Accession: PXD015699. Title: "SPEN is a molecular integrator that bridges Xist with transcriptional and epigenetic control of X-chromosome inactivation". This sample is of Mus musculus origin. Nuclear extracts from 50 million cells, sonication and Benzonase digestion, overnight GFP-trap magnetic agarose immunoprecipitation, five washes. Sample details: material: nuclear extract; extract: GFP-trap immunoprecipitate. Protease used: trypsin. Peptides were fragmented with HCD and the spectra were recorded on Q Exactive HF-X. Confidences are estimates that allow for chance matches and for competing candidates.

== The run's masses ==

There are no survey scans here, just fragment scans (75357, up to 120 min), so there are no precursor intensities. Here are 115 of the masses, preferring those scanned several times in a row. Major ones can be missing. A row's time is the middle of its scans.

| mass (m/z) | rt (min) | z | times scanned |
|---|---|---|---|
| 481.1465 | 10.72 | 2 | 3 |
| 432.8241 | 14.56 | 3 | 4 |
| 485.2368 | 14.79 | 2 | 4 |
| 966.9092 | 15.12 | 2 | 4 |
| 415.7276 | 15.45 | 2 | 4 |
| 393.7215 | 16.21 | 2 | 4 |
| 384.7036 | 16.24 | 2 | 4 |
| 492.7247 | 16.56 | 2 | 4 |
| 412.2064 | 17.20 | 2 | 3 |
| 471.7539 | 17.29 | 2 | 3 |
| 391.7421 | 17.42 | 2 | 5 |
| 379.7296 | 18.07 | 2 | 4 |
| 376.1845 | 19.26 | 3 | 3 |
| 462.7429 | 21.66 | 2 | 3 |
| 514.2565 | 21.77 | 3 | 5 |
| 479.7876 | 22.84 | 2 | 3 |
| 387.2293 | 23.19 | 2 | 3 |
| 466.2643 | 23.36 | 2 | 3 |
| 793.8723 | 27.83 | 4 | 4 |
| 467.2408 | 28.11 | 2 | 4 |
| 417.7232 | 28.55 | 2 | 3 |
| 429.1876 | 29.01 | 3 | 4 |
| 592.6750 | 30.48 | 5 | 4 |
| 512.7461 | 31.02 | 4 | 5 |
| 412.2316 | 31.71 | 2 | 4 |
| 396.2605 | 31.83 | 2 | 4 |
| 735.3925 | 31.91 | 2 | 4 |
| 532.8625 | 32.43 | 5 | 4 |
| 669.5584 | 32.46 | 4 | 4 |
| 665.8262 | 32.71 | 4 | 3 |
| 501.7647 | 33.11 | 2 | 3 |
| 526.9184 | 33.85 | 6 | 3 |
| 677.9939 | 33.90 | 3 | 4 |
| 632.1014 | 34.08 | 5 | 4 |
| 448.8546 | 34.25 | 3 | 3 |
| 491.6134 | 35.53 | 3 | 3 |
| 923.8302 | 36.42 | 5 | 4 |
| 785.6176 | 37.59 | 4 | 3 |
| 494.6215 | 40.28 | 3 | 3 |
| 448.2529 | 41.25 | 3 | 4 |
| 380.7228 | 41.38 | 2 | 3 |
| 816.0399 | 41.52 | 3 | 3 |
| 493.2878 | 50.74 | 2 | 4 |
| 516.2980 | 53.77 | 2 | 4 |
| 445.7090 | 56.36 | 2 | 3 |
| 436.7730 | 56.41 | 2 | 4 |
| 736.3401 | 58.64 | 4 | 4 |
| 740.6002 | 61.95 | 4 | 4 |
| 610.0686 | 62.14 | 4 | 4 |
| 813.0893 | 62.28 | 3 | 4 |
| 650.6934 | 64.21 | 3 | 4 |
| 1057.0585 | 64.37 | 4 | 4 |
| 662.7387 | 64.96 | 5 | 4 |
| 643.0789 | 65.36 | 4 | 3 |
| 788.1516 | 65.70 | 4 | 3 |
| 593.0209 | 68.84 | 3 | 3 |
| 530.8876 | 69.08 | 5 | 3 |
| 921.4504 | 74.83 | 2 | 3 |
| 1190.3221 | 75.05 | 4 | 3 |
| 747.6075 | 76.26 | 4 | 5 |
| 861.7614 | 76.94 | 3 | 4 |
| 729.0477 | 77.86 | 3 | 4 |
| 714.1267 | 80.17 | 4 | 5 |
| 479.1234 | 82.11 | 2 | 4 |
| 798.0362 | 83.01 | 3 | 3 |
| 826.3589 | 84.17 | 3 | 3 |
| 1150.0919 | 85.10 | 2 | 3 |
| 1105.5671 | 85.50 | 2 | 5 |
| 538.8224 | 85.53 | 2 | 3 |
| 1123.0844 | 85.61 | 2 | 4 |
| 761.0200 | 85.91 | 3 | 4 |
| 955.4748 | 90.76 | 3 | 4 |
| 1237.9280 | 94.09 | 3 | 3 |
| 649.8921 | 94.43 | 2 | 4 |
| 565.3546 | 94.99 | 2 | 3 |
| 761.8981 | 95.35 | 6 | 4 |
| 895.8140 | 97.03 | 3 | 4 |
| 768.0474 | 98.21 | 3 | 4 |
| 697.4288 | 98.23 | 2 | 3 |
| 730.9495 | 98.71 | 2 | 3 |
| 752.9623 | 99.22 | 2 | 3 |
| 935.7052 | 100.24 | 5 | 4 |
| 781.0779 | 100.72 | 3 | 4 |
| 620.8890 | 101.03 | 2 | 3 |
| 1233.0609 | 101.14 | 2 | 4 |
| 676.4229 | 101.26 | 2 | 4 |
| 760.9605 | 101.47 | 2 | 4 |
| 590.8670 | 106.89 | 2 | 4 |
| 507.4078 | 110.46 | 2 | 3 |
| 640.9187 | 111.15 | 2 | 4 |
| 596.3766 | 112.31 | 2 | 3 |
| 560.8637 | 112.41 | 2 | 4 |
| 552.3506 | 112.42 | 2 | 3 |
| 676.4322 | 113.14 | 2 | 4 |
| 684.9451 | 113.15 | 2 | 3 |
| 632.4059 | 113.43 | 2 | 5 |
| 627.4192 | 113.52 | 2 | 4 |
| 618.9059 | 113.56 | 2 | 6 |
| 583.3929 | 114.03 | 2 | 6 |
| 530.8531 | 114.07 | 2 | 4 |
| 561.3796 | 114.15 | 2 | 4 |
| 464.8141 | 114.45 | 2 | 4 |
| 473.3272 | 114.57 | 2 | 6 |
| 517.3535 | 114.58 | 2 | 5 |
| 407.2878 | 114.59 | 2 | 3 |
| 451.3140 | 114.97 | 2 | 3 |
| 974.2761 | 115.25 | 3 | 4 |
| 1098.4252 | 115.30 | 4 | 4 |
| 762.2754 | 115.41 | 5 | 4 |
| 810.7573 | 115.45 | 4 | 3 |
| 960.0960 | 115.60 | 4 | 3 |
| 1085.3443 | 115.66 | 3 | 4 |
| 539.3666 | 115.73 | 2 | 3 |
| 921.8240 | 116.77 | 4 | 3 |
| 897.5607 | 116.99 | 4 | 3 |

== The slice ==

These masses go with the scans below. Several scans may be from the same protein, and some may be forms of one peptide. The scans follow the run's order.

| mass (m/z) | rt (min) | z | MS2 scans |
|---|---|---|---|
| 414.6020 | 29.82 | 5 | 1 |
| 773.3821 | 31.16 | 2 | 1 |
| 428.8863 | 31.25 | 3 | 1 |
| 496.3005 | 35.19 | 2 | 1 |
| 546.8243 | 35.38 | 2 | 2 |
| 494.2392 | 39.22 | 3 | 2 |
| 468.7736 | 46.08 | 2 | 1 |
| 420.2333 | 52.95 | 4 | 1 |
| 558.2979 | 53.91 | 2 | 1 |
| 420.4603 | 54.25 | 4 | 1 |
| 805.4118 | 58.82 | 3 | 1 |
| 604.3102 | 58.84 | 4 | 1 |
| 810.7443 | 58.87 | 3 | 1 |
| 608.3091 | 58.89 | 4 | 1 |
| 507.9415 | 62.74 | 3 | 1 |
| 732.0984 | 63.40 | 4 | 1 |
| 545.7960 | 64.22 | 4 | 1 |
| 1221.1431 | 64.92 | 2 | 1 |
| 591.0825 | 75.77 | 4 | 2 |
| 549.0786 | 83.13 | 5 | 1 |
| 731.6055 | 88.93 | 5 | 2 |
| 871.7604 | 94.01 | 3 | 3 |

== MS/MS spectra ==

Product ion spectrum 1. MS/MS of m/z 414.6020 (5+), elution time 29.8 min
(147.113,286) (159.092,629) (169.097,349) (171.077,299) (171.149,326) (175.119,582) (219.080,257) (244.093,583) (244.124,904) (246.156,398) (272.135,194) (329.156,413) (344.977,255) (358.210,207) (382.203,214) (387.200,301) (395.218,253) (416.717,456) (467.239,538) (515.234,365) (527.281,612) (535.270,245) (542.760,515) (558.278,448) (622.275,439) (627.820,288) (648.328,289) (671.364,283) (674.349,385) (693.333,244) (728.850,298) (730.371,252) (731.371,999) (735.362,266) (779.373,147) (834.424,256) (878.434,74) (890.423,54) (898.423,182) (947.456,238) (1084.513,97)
Proposed sequence: RDGWPAMGIHGDKSQQER as its M+1 isotope
Conf.: confident
Not ruled out: none close
Interpreted peaks: 175.119 (y1 +R) | 890.423 (y7) | 947.456 (y8 +G) | 1084.513 (y9 +H) | 542.760 (y9^2+) | 627.820 (y11^2+ +GI) | 693.333 (y12^2+ +M) | 728.850 (y13^2+ +A) | 272.135 (b2 +RD) | 329.156 (b3 +G) | 515.234 (b4 +W) | 159.092 (imm W)

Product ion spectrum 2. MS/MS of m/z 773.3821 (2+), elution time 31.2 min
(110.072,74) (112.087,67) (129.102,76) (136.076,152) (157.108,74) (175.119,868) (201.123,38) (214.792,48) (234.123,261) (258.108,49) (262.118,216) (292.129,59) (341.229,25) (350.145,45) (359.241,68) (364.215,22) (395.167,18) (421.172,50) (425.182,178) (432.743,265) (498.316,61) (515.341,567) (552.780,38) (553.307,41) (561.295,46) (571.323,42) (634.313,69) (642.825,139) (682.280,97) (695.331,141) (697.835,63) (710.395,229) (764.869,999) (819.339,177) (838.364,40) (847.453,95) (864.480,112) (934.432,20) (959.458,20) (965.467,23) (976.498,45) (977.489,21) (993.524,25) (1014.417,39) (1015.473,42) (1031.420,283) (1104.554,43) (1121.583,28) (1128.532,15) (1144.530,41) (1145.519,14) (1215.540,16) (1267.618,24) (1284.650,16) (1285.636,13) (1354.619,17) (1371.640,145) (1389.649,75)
Proposed sequence: NFYQEHPDLARR
Conf.: confident
Not ruled out: none close
Interpreted peaks: 175.119 (y1 +R) | 515.341 (y4 +LAR) | 364.215 (y6^2+ +PD) | 864.480 (y7 +H) | 432.743 (y7^2+) | 993.524 (y8 +E) | 1121.583 (y9 +Q) | 561.295 (y9^2+) | 1284.650 (y10 +Y) | 642.825 (y10^2+) | 262.118 (b2 +NF) | 425.182 (b3 +Y) | 682.280 (b5 +QE) | 819.339 (b6 +H) | 1031.420 (b8 +PD) | 1215.540 (b10 +LA) | 1371.640 (b11 +R) | 157.108 (y1-18) | 498.316 (y4-17) | 710.395 (y6-17) | 847.453 (y7-17) | 976.498 (y8-17) | 1104.554 (y9-17) | 552.780 (y9-17^2+) | 1267.618 (y10-17) | 634.313 (y10-17^2+) | 1354.619 (b11-17) | 234.123 (a2) | 764.869 (prec-17^2+) | 258.108 (int(QE)) | 292.129 (int(YQ)) | 341.229 (int(LAR)) | 350.145 (int(HPD)) | 395.167 (int(QEH)) | 421.172 (int(YQE)) | 553.307 (int(PDLAR)) | 110.072 (imm H) | 112.087 (imm R-17) | 136.076 (imm Y)

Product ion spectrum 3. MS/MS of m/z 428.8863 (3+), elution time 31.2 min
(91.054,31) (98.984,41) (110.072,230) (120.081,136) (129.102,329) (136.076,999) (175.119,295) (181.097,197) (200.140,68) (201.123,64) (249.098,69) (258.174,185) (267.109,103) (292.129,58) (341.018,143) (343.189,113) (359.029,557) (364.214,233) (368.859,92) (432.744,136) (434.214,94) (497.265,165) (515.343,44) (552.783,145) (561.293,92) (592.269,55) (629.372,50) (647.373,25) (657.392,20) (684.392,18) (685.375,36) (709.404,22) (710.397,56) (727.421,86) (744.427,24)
Against scan 2, this peptide measures about 261.11 Da lighter. The peaks in common include that scan's y1, y4, y6^2+, y7^2+ and y9^2+.
Proposed sequence: YQEHPDLARR
Conf.: confident
Not ruled out: none close
Interpreted peaks: 175.119 (y1 +R) | 515.343 (y4 +LAR) | 258.174 (y4^2+) | 727.421 (y6 +PD) | 364.214 (y6^2+) | 432.744 (y7^2+ +H) | 497.265 (y8^2+ +E) | 561.293 (y9^2+ +Q) | 292.129 (b2 +YQ) | 709.404 (y6-18) | 710.397 (y6-17) | 552.783 (y9-17^2+) | 249.098 (int(EH-18)) | 267.109 (int(EH)) | 110.072 (imm H) | 136.076 (imm Y)

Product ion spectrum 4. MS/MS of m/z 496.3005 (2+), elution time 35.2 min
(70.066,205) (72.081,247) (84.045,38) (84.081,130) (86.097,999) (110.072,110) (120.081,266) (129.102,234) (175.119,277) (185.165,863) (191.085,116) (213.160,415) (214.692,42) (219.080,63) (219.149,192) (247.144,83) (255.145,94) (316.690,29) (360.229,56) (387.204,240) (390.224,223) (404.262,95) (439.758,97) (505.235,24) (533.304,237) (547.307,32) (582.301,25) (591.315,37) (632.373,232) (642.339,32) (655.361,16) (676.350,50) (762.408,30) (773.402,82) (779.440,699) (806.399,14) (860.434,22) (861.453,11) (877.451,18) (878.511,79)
Proposed sequence: IVFVETKR
Conf.: confident
Not ruled out: none close
Interpreted peaks: 175.119 (y1 +R) | 404.262 (y3 +TK) | 533.304 (y4 +E) | 632.373 (y5 +V) | 316.690 (y5^2+) | 779.440 (y6 +F) | 390.224 (y6^2+) | 878.511 (y7 +V) | 439.758 (y7^2+) | 213.160 (b2 +IV) | 360.229 (b3 +F) | 762.408 (y6-17) | 185.165 (a2) | 219.149 (int(VF-28)) | 247.144 (int(VF)) | 72.081 (imm V) | 84.045 (imm E-18) | 84.081 (imm K-17) | 86.097 (imm L/I) | 120.081 (imm F)

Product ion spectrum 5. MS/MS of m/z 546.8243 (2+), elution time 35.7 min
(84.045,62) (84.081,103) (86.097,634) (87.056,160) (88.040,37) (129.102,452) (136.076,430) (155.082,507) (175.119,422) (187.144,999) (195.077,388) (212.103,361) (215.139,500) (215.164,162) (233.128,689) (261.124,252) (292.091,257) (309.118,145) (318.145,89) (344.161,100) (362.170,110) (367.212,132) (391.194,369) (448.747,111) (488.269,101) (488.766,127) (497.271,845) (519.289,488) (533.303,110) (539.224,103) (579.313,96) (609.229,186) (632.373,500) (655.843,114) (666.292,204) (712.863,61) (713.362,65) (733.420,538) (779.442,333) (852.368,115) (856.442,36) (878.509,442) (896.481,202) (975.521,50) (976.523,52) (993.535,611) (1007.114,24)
Against scan 4, the neutral mass is about 101.05 Da heavier. The peaks in common include scan 4's y1, y4, y5, y6 and y7.
Proposed sequence: TIVFVETKR
Conf.: confident
Not ruled out: none close
Interpreted peaks: 175.119 (y1 +R) | 533.303 (y4 +ETK) | 632.373 (y5 +V) | 779.442 (y6 +F) | 878.509 (y7 +V) | 215.139 (b2 +TI) | 187.144 (a2) | 84.045 (imm E-18) | 84.081 (imm K-17) | 86.097 (imm L/I)

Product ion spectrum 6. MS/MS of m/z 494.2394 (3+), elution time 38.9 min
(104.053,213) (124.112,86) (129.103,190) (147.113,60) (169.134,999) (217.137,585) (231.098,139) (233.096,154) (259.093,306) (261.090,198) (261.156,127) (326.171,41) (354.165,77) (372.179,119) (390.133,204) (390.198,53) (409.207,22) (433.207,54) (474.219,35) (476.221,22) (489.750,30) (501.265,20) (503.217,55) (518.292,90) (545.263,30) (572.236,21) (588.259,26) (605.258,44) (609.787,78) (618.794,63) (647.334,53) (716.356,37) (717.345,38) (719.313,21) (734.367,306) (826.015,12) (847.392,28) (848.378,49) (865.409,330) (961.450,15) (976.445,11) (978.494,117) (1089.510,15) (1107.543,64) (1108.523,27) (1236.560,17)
Proposed sequence: LMEEIMSEKENK
Conf.: confident
Not ruled out: none close
Interpreted peaks: 147.113 (y1 +K) | 261.156 (y2 +N) | 390.198 (y3 +E) | 518.292 (y4 +K) | 647.334 (y5 +E) | 734.367 (y6 +S) | 865.409 (y7 +M) | 433.207 (y7^2+) | 978.494 (y8 +I) | 489.750 (y8^2+) | 1107.543 (y9 +E) | 618.794 (y10^2+ +E) | 503.217 (b4) | 129.103 (y1-18) | 501.265 (y4-17) | 716.356 (y6-18) | 717.345 (y6-17) | 847.392 (y7-18) | 848.378 (y7-17) | 545.263 (y9-18^2+) | 609.787 (y10-18^2+) | 217.137 (a2) | 231.098 (int(EE-28)) | 233.096 (int(ME-28)) | 259.093 (int(EE)) | 261.090 (int(ME)) | 354.165 (int(EEI-18)) | 372.179 (int(EEI)) | 390.133 (int(MEE)) | 474.219 (int(SEKE)) | 476.221 (int(MSEK)) | 104.053 (imm M)

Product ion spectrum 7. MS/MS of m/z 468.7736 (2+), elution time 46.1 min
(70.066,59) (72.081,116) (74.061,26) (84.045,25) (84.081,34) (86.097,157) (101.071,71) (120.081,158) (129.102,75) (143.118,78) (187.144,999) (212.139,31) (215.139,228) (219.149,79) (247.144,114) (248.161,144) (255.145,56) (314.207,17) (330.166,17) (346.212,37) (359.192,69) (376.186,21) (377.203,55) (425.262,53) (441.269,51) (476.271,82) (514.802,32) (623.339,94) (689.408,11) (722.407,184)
Proposed sequence: TIVFVETK
Conf.: tentative
Not ruled out: TLVFVETK (tentative)
Interpreted peaks for the leading candidate: 248.161 (y2 +TK) | 377.203 (y3 +E) | 476.271 (y4 +V) | 623.339 (y5 +F) | 722.407 (y6 +V) | 215.139 (b2 +TI) | 314.207 (b3 +V) | 129.102 (y1-18) | 359.192 (y3-18) | 74.061 (a1) | 187.144 (a2) | 219.149 (int(VF-28)) | 247.144 (int(VF)) | 330.166 (int(VET)) | 346.212 (int(VFV)) | 376.186 (int(FVE)) | 72.081 (imm V) | 84.045 (imm E-18) | 84.081 (imm K-17) | 86.097 (imm L/I) | 120.081 (imm F)

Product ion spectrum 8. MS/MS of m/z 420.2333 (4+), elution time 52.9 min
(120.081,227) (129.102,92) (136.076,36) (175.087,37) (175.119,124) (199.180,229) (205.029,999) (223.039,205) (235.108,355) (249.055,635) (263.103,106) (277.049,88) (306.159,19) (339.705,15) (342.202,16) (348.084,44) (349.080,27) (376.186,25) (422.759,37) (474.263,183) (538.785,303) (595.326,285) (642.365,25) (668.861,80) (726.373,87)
Proposed sequence: LIDFLECGKTNLRR
Conf.: confident
Not ruled out: none close
Interpreted peaks: 175.119 (y1 +R) | 422.759 (y7^2+) | 474.263 (y8^2+ +C) | 538.785 (y9^2+ +E) | 595.326 (y10^2+ +L) | 668.861 (y11^2+ +F) | 726.373 (y12^2+ +D) | 342.202 (b3 +LID) | 642.365 (y5-17) | 199.180 (a2) | 376.186 (int(IDF)) | 120.081 (imm F)

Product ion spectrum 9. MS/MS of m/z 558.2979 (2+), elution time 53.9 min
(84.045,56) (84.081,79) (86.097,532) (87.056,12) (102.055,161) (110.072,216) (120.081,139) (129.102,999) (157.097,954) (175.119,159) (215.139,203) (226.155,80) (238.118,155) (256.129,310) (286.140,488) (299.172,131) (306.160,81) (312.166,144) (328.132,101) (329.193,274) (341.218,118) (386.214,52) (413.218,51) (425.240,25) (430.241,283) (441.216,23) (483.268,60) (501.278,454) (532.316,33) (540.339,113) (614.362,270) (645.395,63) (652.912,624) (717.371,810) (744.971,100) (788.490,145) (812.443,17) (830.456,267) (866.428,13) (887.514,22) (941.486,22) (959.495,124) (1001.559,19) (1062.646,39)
Proposed sequence: GVEICIATPGR
Conf.: confident
Not ruled out: none close
Interpreted peaks: 175.119 (y1 +R) | 329.193 (y3 +PG) | 430.241 (y4 +T) | 501.278 (y5 +A) | 614.362 (y6 +I) | 717.371 (y7 +C) | 830.456 (y8 +I) | 959.495 (y9 +E) | 157.097 (b2 +GV) | 286.140 (b3 +E) | 312.166 (y3-17) | 413.218 (y4-17) | 483.268 (y5-18) | 299.172 (y6-17^2+) | 812.443 (y8-18) | 129.102 (a2) | 238.118 (int(TPG-18)) | 256.129 (int(TPG)) | 84.045 (imm E-18) | 86.097 (imm L/I) | 102.055 (imm E)

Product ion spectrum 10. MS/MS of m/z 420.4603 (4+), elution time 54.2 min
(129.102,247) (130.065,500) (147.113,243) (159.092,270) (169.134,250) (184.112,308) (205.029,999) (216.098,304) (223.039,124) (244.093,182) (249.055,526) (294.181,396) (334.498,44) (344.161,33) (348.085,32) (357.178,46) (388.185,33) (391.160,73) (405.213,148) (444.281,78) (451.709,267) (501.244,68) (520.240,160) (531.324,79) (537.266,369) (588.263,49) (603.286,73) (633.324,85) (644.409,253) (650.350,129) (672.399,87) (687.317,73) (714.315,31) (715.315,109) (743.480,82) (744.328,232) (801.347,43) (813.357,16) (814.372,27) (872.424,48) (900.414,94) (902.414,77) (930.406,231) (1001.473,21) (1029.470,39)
Proposed sequence: SQQERDWVLNEFK
Conf.: confident
Not ruled out: none close
Interpreted peaks: 147.113 (y1 +K) | 294.181 (y2 +F) | 537.266 (y4 +NE) | 650.350 (y5 +L) | 216.098 (b2 +SQ) | 744.328 (b6) | 930.406 (b7 +W) | 1029.470 (b8 +V) | 129.102 (y1-18) | 405.213 (y3-18) | 520.240 (y4-17) | 633.324 (y5-17) | 902.414 (a7) | 1001.473 (a8) | 357.178 (int(LNE)) | 391.160 (int(NEF)) | 159.092 (imm W)

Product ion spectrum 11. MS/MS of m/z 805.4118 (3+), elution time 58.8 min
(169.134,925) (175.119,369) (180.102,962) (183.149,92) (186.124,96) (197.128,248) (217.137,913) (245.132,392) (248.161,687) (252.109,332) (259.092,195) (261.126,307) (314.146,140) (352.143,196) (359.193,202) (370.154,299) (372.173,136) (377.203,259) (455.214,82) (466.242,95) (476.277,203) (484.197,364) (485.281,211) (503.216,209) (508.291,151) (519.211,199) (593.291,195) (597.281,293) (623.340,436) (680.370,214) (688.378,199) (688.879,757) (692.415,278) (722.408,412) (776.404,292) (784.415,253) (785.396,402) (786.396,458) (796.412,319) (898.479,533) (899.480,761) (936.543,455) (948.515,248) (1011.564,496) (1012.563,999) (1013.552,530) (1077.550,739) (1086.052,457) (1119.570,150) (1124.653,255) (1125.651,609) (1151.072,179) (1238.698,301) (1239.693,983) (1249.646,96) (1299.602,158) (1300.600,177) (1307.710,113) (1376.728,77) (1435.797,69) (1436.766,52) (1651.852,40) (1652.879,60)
Proposed sequence: LM[+15.9949]EEIMSEKENKTIVFVETK
Conf.: fairly confident
Not ruled out: none close
Interpreted peaks: 248.161 (y2 +TK) | 377.203 (y3 +E) | 476.277 (y4 +V) | 623.340 (y5 +F) | 722.408 (y6 +V) | 936.543 (y8 +TI) | 1307.710 (y11 +ENK) | 1435.797 (y12 +K) | 948.515 (y16^2+) | 1077.550 (y18^2+ +EE) | 1151.072 (y19^2+ +M[+15.9949]) | 261.126 (b2 +LM[+15.9949]) | 519.211 (b4 +EE) | 359.193 (y3-18) | 180.102 (y3-18^2+) | 197.128 (b2-64) | 455.214 (b4-64) | 372.173 (int(EEI)) | 503.216 (int(EEIM))

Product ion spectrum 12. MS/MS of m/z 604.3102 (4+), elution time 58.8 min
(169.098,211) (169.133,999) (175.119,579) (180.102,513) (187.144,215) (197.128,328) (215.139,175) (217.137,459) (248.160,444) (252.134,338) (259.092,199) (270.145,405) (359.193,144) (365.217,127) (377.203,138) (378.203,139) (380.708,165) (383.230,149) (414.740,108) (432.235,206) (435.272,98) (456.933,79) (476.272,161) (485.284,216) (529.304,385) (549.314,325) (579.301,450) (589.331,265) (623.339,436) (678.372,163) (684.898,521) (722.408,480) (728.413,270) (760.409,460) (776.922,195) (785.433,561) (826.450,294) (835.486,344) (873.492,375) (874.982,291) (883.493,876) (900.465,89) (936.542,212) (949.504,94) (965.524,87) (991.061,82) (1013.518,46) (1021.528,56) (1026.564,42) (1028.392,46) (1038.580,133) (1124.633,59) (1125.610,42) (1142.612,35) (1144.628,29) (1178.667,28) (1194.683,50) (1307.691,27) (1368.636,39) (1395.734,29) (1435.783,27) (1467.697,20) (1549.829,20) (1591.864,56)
Same neutral mass as scan 11, in a different charge state and at about the same time. A modification may sit on another residue here, which would move the fragments between the two sites. Recurring here: scan 11's y2, y3, y4, y5, y6 and y8.
Proposed sequence: LMEEIM[+15.9949]SEKENKTIVFVETK
Conf.: leaning
Not ruled out: LM[+15.9949]EEIMSEKENKTIVFVETK (doubtful)
Interpreted peaks for the leading candidate: 248.160 (y2 +TK) | 377.203 (y3 +E) | 476.272 (y4 +V) | 623.339 (y5 +F) | 722.408 (y6 +V) | 835.486 (y7 +I) | 936.542 (y8 +T) | 1178.667 (y10 +NK) | 826.450 (y14^2+) | 359.193 (y3-18) | 180.102 (y3-18^2+) | 217.137 (a2)
Probably mixed in: LAIHNPNLPATLPVNSPTLPPVRYNRR [z=5] - 175.119 (y1) | 435.272 (b4) | 549.314 (b5) | 760.409 (b7) | 873.492 (b8)

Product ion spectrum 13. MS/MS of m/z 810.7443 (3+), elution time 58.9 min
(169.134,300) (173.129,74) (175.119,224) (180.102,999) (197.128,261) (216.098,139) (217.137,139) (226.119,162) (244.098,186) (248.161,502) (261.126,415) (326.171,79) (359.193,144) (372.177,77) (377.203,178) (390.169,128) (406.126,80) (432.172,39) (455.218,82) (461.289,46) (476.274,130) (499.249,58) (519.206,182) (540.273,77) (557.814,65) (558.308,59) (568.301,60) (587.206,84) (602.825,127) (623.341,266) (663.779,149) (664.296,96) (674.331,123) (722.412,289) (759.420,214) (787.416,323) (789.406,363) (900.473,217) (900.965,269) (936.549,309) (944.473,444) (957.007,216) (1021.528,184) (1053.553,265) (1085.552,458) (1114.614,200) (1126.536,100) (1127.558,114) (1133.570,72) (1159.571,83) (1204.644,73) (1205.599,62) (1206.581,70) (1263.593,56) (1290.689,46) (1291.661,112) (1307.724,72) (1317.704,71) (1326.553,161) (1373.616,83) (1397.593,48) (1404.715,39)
Against scan 11, this peptide measures about 16.00 Da heavier. Recurring here: scan 11's b4, y2, y3, y4, y5, y6, y8 and y11. Moved by the same mass, divided by the ion's charge: scan 11's y18^2+ to 1085.552.
Proposed sequence: LM[+15.9949]EEIM[+15.9949]SEKENKTIVFVETK
Conf.: confident
Not ruled out: none close
Interpreted peaks: 248.161 (y2 +TK) | 377.203 (y3 +E) | 476.274 (y4 +V) | 623.341 (y5 +F) | 722.412 (y6 +V) | 936.549 (y8 +TI) | 1307.724 (y11 +ENK) | 1085.552 (y18^2+) | 261.126 (b2 +LM[+15.9949]) | 390.169 (b3 +E) | 519.206 (b4 +E) | 359.193 (y3-18) | 180.102 (y3-18^2+) | 1290.689 (y11-17) | 1053.553 (y18-64^2+) | 197.128 (b2-64) | 326.171 (b3-64) | 455.218 (b4-64) | 568.301 (b5-64) | 1133.570 (b19-18^2+) | 789.406 (prec-64^3+) | 372.177 (int(EEI)) | 406.126 (int(M[+15.9949]EE))

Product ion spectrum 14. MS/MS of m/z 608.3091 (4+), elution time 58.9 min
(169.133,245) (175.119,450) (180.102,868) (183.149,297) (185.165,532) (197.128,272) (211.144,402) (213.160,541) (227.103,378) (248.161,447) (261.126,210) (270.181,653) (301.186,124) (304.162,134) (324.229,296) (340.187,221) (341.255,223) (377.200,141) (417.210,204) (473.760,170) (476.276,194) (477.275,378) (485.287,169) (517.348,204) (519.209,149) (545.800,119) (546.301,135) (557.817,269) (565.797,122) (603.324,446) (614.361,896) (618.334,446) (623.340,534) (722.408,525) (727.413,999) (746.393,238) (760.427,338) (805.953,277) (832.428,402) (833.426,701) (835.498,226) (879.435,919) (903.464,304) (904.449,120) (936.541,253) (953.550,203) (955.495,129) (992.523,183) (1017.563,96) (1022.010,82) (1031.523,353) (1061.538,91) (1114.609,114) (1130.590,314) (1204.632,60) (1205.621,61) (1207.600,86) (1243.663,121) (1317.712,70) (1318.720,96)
The same neutral mass as scan 13, in a different charge state and at about the same time. Recurring here: that scan's b2, b4, y2, y3, y4, y5, y6 and y8.
Proposed sequence: LM[+15.9949]EEIM[+15.9949]SEKENKTIVFVETK
Conf.: fairly confident
Not ruled out: none close
Interpreted peaks: 248.161 (y2 +TK) | 377.200 (y3 +E) | 476.276 (y4 +V) | 623.340 (y5 +F) | 722.408 (y6 +V) | 835.498 (y7 +I) | 936.541 (y8 +T) | 261.126 (b2 +LM[+15.9949]) | 519.209 (b4 +EE) | 904.449 (b15^2+) | 180.102 (y3-18^2+) | 197.128 (b2-64)

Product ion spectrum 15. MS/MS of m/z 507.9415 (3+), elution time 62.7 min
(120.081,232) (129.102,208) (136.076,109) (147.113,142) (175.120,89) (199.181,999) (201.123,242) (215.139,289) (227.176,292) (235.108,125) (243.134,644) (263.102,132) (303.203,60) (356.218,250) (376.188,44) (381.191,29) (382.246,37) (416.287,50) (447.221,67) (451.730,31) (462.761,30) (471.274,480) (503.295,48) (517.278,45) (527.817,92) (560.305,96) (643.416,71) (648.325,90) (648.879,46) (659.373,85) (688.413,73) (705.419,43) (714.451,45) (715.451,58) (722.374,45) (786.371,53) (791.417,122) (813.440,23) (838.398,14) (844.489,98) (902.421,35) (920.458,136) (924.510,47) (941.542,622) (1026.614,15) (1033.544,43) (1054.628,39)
Relative to scan 8, this peptide measures about 156.10 Da lighter. The peaks in common include that scan's y1. Moved by the same mass, divided by the ion's charge: scan 8's y10^2+ to 517.278 (y9^2+ here), y12^2+ to 648.325 (y11^2+ here).
Proposed sequence: LIDFLECGKTNLR
Conf.: confident
Not ruled out: none close
Interpreted peaks: 175.120 (y1 +R) | 503.295 (y4 +TNL) | 688.413 (y6 +GK) | 791.417 (y7 +C) | 920.458 (y8 +E) | 1033.544 (y9 +L) | 517.278 (y9^2+) | 648.325 (y11^2+ +DF) | 227.176 (b2 +LI) | 451.730 (y8-18^2+) | 199.181 (a2) | 376.188 (int(IDF)) | 120.081 (imm F)
Probably mixed in: LLELLPGKVLNGEK [z=3] - 147.113 (y1) | 356.218 (b3) | 447.221 (y4) | 560.305 (y5) | 659.373 (y6) | 844.489 (y8) | 941.542 (y9) | 1054.628 (y10)

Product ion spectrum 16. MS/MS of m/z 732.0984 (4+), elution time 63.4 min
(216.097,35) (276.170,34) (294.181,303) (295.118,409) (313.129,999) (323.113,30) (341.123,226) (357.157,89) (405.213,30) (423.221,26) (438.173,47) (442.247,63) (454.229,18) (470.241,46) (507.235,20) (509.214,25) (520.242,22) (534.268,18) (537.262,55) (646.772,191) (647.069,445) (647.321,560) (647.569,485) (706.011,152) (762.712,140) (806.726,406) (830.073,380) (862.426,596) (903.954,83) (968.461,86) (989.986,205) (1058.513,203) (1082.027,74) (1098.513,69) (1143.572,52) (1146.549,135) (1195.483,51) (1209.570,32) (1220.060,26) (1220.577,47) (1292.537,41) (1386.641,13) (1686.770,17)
Proposed sequence: D[-18.0106]GWPAMGIHGDKSQQERDWVLNEFK
Conf.: tentative
Not ruled out: none close
Interpreted peaks: 294.181 (y2 +FK) | 423.221 (y3 +E) | 537.262 (y4 +N) | 903.954 (y14^2+) | 989.986 (y16^2+ +GD) | 1058.513 (y17^2+ +H) | 706.011 (y17^3+) | 1143.572 (y19^2+ +GI) | 762.712 (y19^3+) | 830.073 (y21^3+ +AM) | 862.426 (y22^3+ +P) | 647.069 (y22^4+) | 341.123 (b3 +D[-18.0106]GW) | 438.173 (b4 +P) | 509.214 (b5 +A) | 276.170 (y2-18) | 405.213 (y3-18) | 520.242 (y4-17) | 323.113 (b3-18) | 313.129 (a3) | 216.097 (int(SQ)) | 357.157 (int(PAMG)) | 470.241 (int(PAMGI)) | 647.321 (y22^4+ 13C) | 647.569 (y22^4+ 13C2)

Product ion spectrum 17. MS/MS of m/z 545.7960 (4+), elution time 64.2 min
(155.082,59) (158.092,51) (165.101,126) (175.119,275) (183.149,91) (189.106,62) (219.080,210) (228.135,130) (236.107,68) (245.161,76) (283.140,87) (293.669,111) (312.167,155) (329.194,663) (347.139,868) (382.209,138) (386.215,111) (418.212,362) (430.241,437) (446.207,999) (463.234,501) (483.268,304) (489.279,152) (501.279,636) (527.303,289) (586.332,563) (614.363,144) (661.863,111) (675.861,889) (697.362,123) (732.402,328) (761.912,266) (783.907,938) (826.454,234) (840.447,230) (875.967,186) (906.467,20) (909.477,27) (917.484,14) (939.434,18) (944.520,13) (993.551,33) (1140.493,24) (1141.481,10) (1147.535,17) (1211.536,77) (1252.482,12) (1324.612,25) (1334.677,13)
Against scan 9, this peptide measures about 1064.57 Da heavier. Shared peaks include that scan's y1, y3, y4, y5 and y6.
Proposed sequence: GPQIRDLERGVEICIATPGR
Conf.: confident
Not ruled out: none close
Interpreted peaks: 175.119 (y1 +R) | 329.194 (y3 +PG) | 165.101 (y3^2+) | 430.241 (y4 +T) | 501.279 (y5 +A) | 614.363 (y6 +I) | 155.082 (b2 +GP) | 283.140 (b3 +Q) | 909.477 (b8) | 675.861 (b12^2+) | 732.402 (b13^2+ +I) | 783.907 (b14^2+ +C) | 840.447 (b15^2+ +I) | 875.967 (b16^2+ +A) | 158.092 (y1-17) | 312.167 (y3-17) | 483.268 (y5-18) | 382.209 (b7-17^2+) | 917.484 (b17-18^2+)

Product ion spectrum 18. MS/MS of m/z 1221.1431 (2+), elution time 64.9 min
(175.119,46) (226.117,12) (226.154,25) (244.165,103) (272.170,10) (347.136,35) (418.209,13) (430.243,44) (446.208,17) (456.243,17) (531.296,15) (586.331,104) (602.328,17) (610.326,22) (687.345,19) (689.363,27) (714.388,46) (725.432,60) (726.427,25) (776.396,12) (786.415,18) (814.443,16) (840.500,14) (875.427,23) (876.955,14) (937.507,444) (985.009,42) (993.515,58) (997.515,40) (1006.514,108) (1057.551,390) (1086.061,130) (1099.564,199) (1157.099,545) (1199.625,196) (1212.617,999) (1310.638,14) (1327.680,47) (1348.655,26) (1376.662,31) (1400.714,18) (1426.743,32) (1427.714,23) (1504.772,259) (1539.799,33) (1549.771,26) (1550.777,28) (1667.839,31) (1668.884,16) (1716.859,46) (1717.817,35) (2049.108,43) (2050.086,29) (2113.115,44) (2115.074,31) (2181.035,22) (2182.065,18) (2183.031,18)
Proposed sequence: IVDQIRPDRQTLMWSATWPK
Conf.: confident
Not ruled out: none close
Interpreted peaks: 244.165 (y2 +PK) | 430.243 (y3 +W) | 531.296 (y4 +T) | 602.328 (y5 +A) | 689.363 (y6 +S) | 875.427 (y7 +W) | 1348.655 (y11) | 1504.772 (y12 +R) | 1716.859 (y14 +PD) | 993.515 (y16^2+ +IR) | 1057.551 (y17^2+ +Q) | 456.243 (b4) | 725.432 (b6 +IR) | 937.507 (b8 +PD) | 876.955 (b14^2+) | 1006.514 (b17^2+ +SAT) | 1099.564 (b18^2+ +W) | 226.154 (y2-18) | 985.009 (y16-17^2+) | 997.515 (b17-18^2+) | 1212.617 (prec-17^2+)

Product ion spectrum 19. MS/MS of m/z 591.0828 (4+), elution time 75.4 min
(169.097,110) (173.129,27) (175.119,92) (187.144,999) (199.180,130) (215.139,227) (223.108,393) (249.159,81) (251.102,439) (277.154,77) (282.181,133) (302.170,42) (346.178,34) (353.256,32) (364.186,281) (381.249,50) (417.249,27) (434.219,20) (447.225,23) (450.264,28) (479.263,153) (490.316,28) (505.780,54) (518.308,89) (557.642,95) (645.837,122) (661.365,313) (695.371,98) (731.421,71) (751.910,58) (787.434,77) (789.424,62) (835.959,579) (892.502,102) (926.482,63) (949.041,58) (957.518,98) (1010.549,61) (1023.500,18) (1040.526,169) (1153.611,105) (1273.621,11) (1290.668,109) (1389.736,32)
Proposed sequence: TLSYLLPAIVHINHQPFLER
Conf.: confident
Not ruled out: none close
Interpreted peaks: 175.119 (y1 +R) | 417.249 (y3 +LE) | 661.365 (y5 +PF) | 789.424 (y6 +Q) | 926.482 (y7 +H) | 1040.526 (y8 +N) | 1153.611 (y9 +I) | 1290.668 (y10 +H) | 645.837 (y10^2+) | 1389.736 (y11 +V) | 695.371 (y11^2+) | 751.910 (y12^2+ +I) | 787.434 (y13^2+ +A) | 835.959 (y14^2+ +P) | 557.642 (y14^3+) | 892.502 (y15^2+ +L) | 949.041 (y16^2+ +L) | 215.139 (b2 +TL) | 302.170 (b3 +S) | 1023.500 (y8-17) | 447.225 (b4-18) | 187.144 (a2) | 169.097 (int(PA)) | 223.108 (int(SY-28)) | 249.159 (int(YL-28)) | 251.102 (int(SY)) | 277.154 (int(YL)) | 282.181 (int(LPA)) | 346.178 (int(LSY-18)) | 364.186 (int(LSY)) | 381.249 (int(PAIV)) | 518.308 (int(PAIVH))

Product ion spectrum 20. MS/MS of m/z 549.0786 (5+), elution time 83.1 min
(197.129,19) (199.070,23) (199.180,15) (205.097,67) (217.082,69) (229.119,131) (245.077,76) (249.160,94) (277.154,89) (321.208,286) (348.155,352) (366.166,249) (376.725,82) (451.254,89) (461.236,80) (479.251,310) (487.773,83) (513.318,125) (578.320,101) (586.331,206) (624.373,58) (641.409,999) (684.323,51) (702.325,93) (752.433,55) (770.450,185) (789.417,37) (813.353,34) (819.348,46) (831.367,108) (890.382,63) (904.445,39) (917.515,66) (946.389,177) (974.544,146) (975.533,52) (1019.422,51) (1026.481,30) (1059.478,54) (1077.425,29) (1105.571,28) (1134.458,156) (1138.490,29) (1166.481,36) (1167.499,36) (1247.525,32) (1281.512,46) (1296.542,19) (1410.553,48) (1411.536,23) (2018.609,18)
Proposed sequence: TTYLVLDEADRMLDMGFEPQIRK
Conf.: fairly confident
Not ruled out: none close
Interpreted peaks: 641.409 (y5) | 321.208 (y5^2+) | 770.450 (y6 +E) | 917.515 (y7 +F) | 974.544 (y8 +G) | 487.773 (y8^2+) | 1105.571 (y9 +M) | 684.323 (y17^3+) | 366.166 (b3 +TTY) | 479.251 (b4 +L) | 578.320 (b5 +V) | 624.373 (y5-17) | 752.433 (y6-18) | 376.725 (y6-18^2+) | 348.155 (b3-18) | 461.236 (b4-18) | 451.254 (a4) | 205.097 (int(GF)) | 217.082 (int(DE-28)) | 229.119 (int(LD)) | 245.077 (int(DE)) | 249.160 (int(YL-28)) | 277.154 (int(YL))

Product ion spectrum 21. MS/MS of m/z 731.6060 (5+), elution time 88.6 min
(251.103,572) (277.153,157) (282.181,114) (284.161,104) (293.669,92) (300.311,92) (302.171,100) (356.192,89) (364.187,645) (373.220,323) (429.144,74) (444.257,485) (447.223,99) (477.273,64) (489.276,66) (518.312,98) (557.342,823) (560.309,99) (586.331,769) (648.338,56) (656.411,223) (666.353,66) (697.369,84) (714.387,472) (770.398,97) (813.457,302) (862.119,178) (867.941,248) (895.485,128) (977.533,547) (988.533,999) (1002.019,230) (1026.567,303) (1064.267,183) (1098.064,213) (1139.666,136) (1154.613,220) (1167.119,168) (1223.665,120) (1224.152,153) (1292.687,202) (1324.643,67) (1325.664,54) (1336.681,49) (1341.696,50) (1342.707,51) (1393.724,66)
Proposed sequence: TLSYLLPAIVHINHQPFLERGDGPICLVLAPTR
Conf.: fairly confident
Not ruled out: none close
Interpreted peaks: 373.220 (y3 +PTR) | 444.257 (y4 +A) | 557.342 (y5 +L) | 656.411 (y6 +V) | 1139.666 (y11) | 977.533 (y18^2+) | 1167.119 (y21^2+ +NHQ) | 1223.665 (y22^2+ +I) | 988.533 (y27^3+) | 302.171 (b3 +TLS) | 356.192 (y3-17) | 284.161 (b3-18) | 447.223 (b4-18) | 560.309 (b5-18) | 251.103 (int(SY)) | 277.153 (int(YL)) | 282.181 (int(LPA)) | 364.187 (int(LSY)) | 477.273 (int(LSYL)) | 518.312 (int(PAIVH))

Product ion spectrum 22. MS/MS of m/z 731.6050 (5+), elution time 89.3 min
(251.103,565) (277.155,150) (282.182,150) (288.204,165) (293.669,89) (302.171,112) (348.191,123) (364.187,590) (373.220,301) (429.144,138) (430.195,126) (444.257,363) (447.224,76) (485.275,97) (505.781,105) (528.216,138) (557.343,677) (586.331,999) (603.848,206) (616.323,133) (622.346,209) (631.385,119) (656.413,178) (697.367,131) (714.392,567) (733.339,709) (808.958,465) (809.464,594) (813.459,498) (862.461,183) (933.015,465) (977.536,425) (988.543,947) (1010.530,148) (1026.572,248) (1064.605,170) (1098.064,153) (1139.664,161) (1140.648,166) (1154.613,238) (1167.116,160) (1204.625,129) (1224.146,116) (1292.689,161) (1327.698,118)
Same precursor as scan 21. The peaks in common include scan 21's y3, y4, y5, y6, y11, y18^2+, y21^2+ and y27^3+.
Proposed sequence: TLSYLLPAIVHINHQPFLERGDGPICLVLAPTR
Conf.: fairly confident
Not ruled out: none close
Interpreted peaks: 373.220 (y3 +PTR) | 444.257 (y4 +A) | 557.343 (y5 +L) | 656.413 (y6 +V) | 1139.664 (y11) | 977.536 (y18^2+) | 1167.116 (y21^2+ +NHQ) | 988.543 (y27^3+) | 302.171 (b3 +TLS) | 447.224 (b4-18) | 282.182 (int(LPA)) | 364.187 (int(LSY))

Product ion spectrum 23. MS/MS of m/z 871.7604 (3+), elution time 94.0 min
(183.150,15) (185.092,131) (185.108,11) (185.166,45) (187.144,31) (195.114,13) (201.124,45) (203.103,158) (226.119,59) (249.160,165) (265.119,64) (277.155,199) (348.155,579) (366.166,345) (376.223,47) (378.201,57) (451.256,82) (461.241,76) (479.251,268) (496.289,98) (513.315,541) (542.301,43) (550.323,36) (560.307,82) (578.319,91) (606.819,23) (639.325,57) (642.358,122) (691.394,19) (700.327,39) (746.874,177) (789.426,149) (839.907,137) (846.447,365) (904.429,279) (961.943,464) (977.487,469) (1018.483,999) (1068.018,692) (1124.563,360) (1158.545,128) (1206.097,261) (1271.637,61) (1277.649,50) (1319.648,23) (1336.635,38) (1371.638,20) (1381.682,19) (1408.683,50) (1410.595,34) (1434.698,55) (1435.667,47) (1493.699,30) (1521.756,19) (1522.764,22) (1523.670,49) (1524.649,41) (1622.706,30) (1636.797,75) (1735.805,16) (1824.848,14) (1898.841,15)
Against scan 20, the neutral mass is about 128.10 Da lighter. The peaks in common include scan 20's b3, b4 and b5. Moved by the same mass: scan 20's y5 to 513.315 (y4 here), y6 to 642.358 (y5 here), y7 to 789.426 (y6 here), y8 to 846.447 (y7 here), y9 to 977.487 (y8 here).
Proposed sequence: TTYLVLDEADRMLDMGFEPQIR
Conf.: confident
Not ruled out: none close
Interpreted peaks: 513.315 (y4) | 642.358 (y5 +E) | 789.426 (y6 +F) | 846.447 (y7 +G) | 977.487 (y8 +M) | 1336.635 (y11 +MLD) | 746.874 (y12^2+ +R) | 839.907 (y14^2+ +AD) | 904.429 (y15^2+ +E) | 961.943 (y16^2+ +D) | 1018.483 (y17^2+ +L) | 1068.018 (y18^2+ +V) | 1124.563 (y19^2+ +L) | 1206.097 (y20^2+ +Y) | 203.103 (b2 +TT) | 366.166 (b3 +Y) | 479.251 (b4 +L) | 578.319 (b5 +V) | 1277.649 (b11) | 639.325 (b11^2+) | 1408.683 (b12 +M) | 1521.756 (b13 +L) | 1636.797 (b14 +D) | 1824.848 (b16 +MG) | 496.289 (y4-17) | 185.092 (b2-18) | 348.155 (b3-18) | 461.241 (b4-18) | 560.307 (b5-18) | 451.256 (a4) | 550.323 (a5) | 226.119 (int(PQ)) | 249.160 (int(YL-28)) | 265.119 (int(TY)) | 277.155 (int(YL)) | 376.223 (int(YLV)) | 378.201 (int(TYL)) | 1522.764 (b13 13C)

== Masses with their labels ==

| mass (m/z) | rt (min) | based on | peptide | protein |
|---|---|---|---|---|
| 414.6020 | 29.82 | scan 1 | RDGWPAMGIHGDKSQQER as its M+1 isotope | Ddx5 |
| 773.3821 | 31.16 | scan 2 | NFYQEHPDLARR | Ddx5 |
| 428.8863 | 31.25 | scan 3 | YQEHPDLARR | Ddx5 |
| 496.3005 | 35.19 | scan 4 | IVFVETKR | Ddx5 |
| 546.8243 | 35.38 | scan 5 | TIVFVETKR | Ddx5 |
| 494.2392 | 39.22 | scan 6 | LMEEIMSEKENK | Ddx5 |
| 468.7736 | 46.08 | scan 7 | TIVFVETK (I or L uncertain) | Ddx5 (or a close relative) |
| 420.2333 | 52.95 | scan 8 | LIDFLECGKTNLRR | Ddx5 |
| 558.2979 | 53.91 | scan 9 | GVEICIATPGR | Ddx5 (or a close relative) |
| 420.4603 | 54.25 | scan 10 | SQQERDWVLNEFK | Ddx5 |
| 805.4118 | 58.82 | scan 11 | LM[+15.9949]EEIMSEKENKTIVFVETK | Ddx5 |
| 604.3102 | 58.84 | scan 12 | LMEEIM[+15.9949]SEKENKTIVFVETK (site uncertain) | Ddx5 |
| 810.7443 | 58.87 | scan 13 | LM[+15.9949]EEIM[+15.9949]SEKENKTIVFVETK | Ddx5 |
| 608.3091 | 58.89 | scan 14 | LM[+15.9949]EEIM[+15.9949]SEKENKTIVFVETK | Ddx5 |
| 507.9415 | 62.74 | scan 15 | LIDFLECGKTNLR | Ddx5 |
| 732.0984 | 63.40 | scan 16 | D[-18.0106]GWPAMGIHGDKSQQERDWVLNEFK (only a guess) | Ddx5, if the peptide is right |
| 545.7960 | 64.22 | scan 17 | GPQIRDLERGVEICIATPGR | Ddx5 (or a close relative) |
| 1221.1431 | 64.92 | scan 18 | IVDQIRPDRQTLMWSATWPK | Ddx5 (or a close relative) |
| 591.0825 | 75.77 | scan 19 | TLSYLLPAIVHINHQPFLER | Ddx5 |
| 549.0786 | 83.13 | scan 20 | TTYLVLDEADRMLDMGFEPQIRK | Ddx5 |
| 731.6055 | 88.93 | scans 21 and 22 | TLSYLLPAIVHINHQPFLERGDGPICLVLAPTR | Ddx5 |
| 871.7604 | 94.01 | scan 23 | TTYLVLDEADRMLDMGFEPQIR | Ddx5 |

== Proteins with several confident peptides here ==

- Scans 1, 2, 3, 4, 5, 6, 7, 8, 9, 10, 11, 12, 13, 14, 15, 17, 18, 19, 20, 21, 22 and 23: 18 peptides of Probable ATP-dependent RNA helicase DDX5 (Ddx5, Q61656). These scans cover residues 57-68, 145-177, 208-284, 332-352 and 363-388 of its 614 residues. 4 of the peptides could also come from a close relative. Scan 16 may belong here too.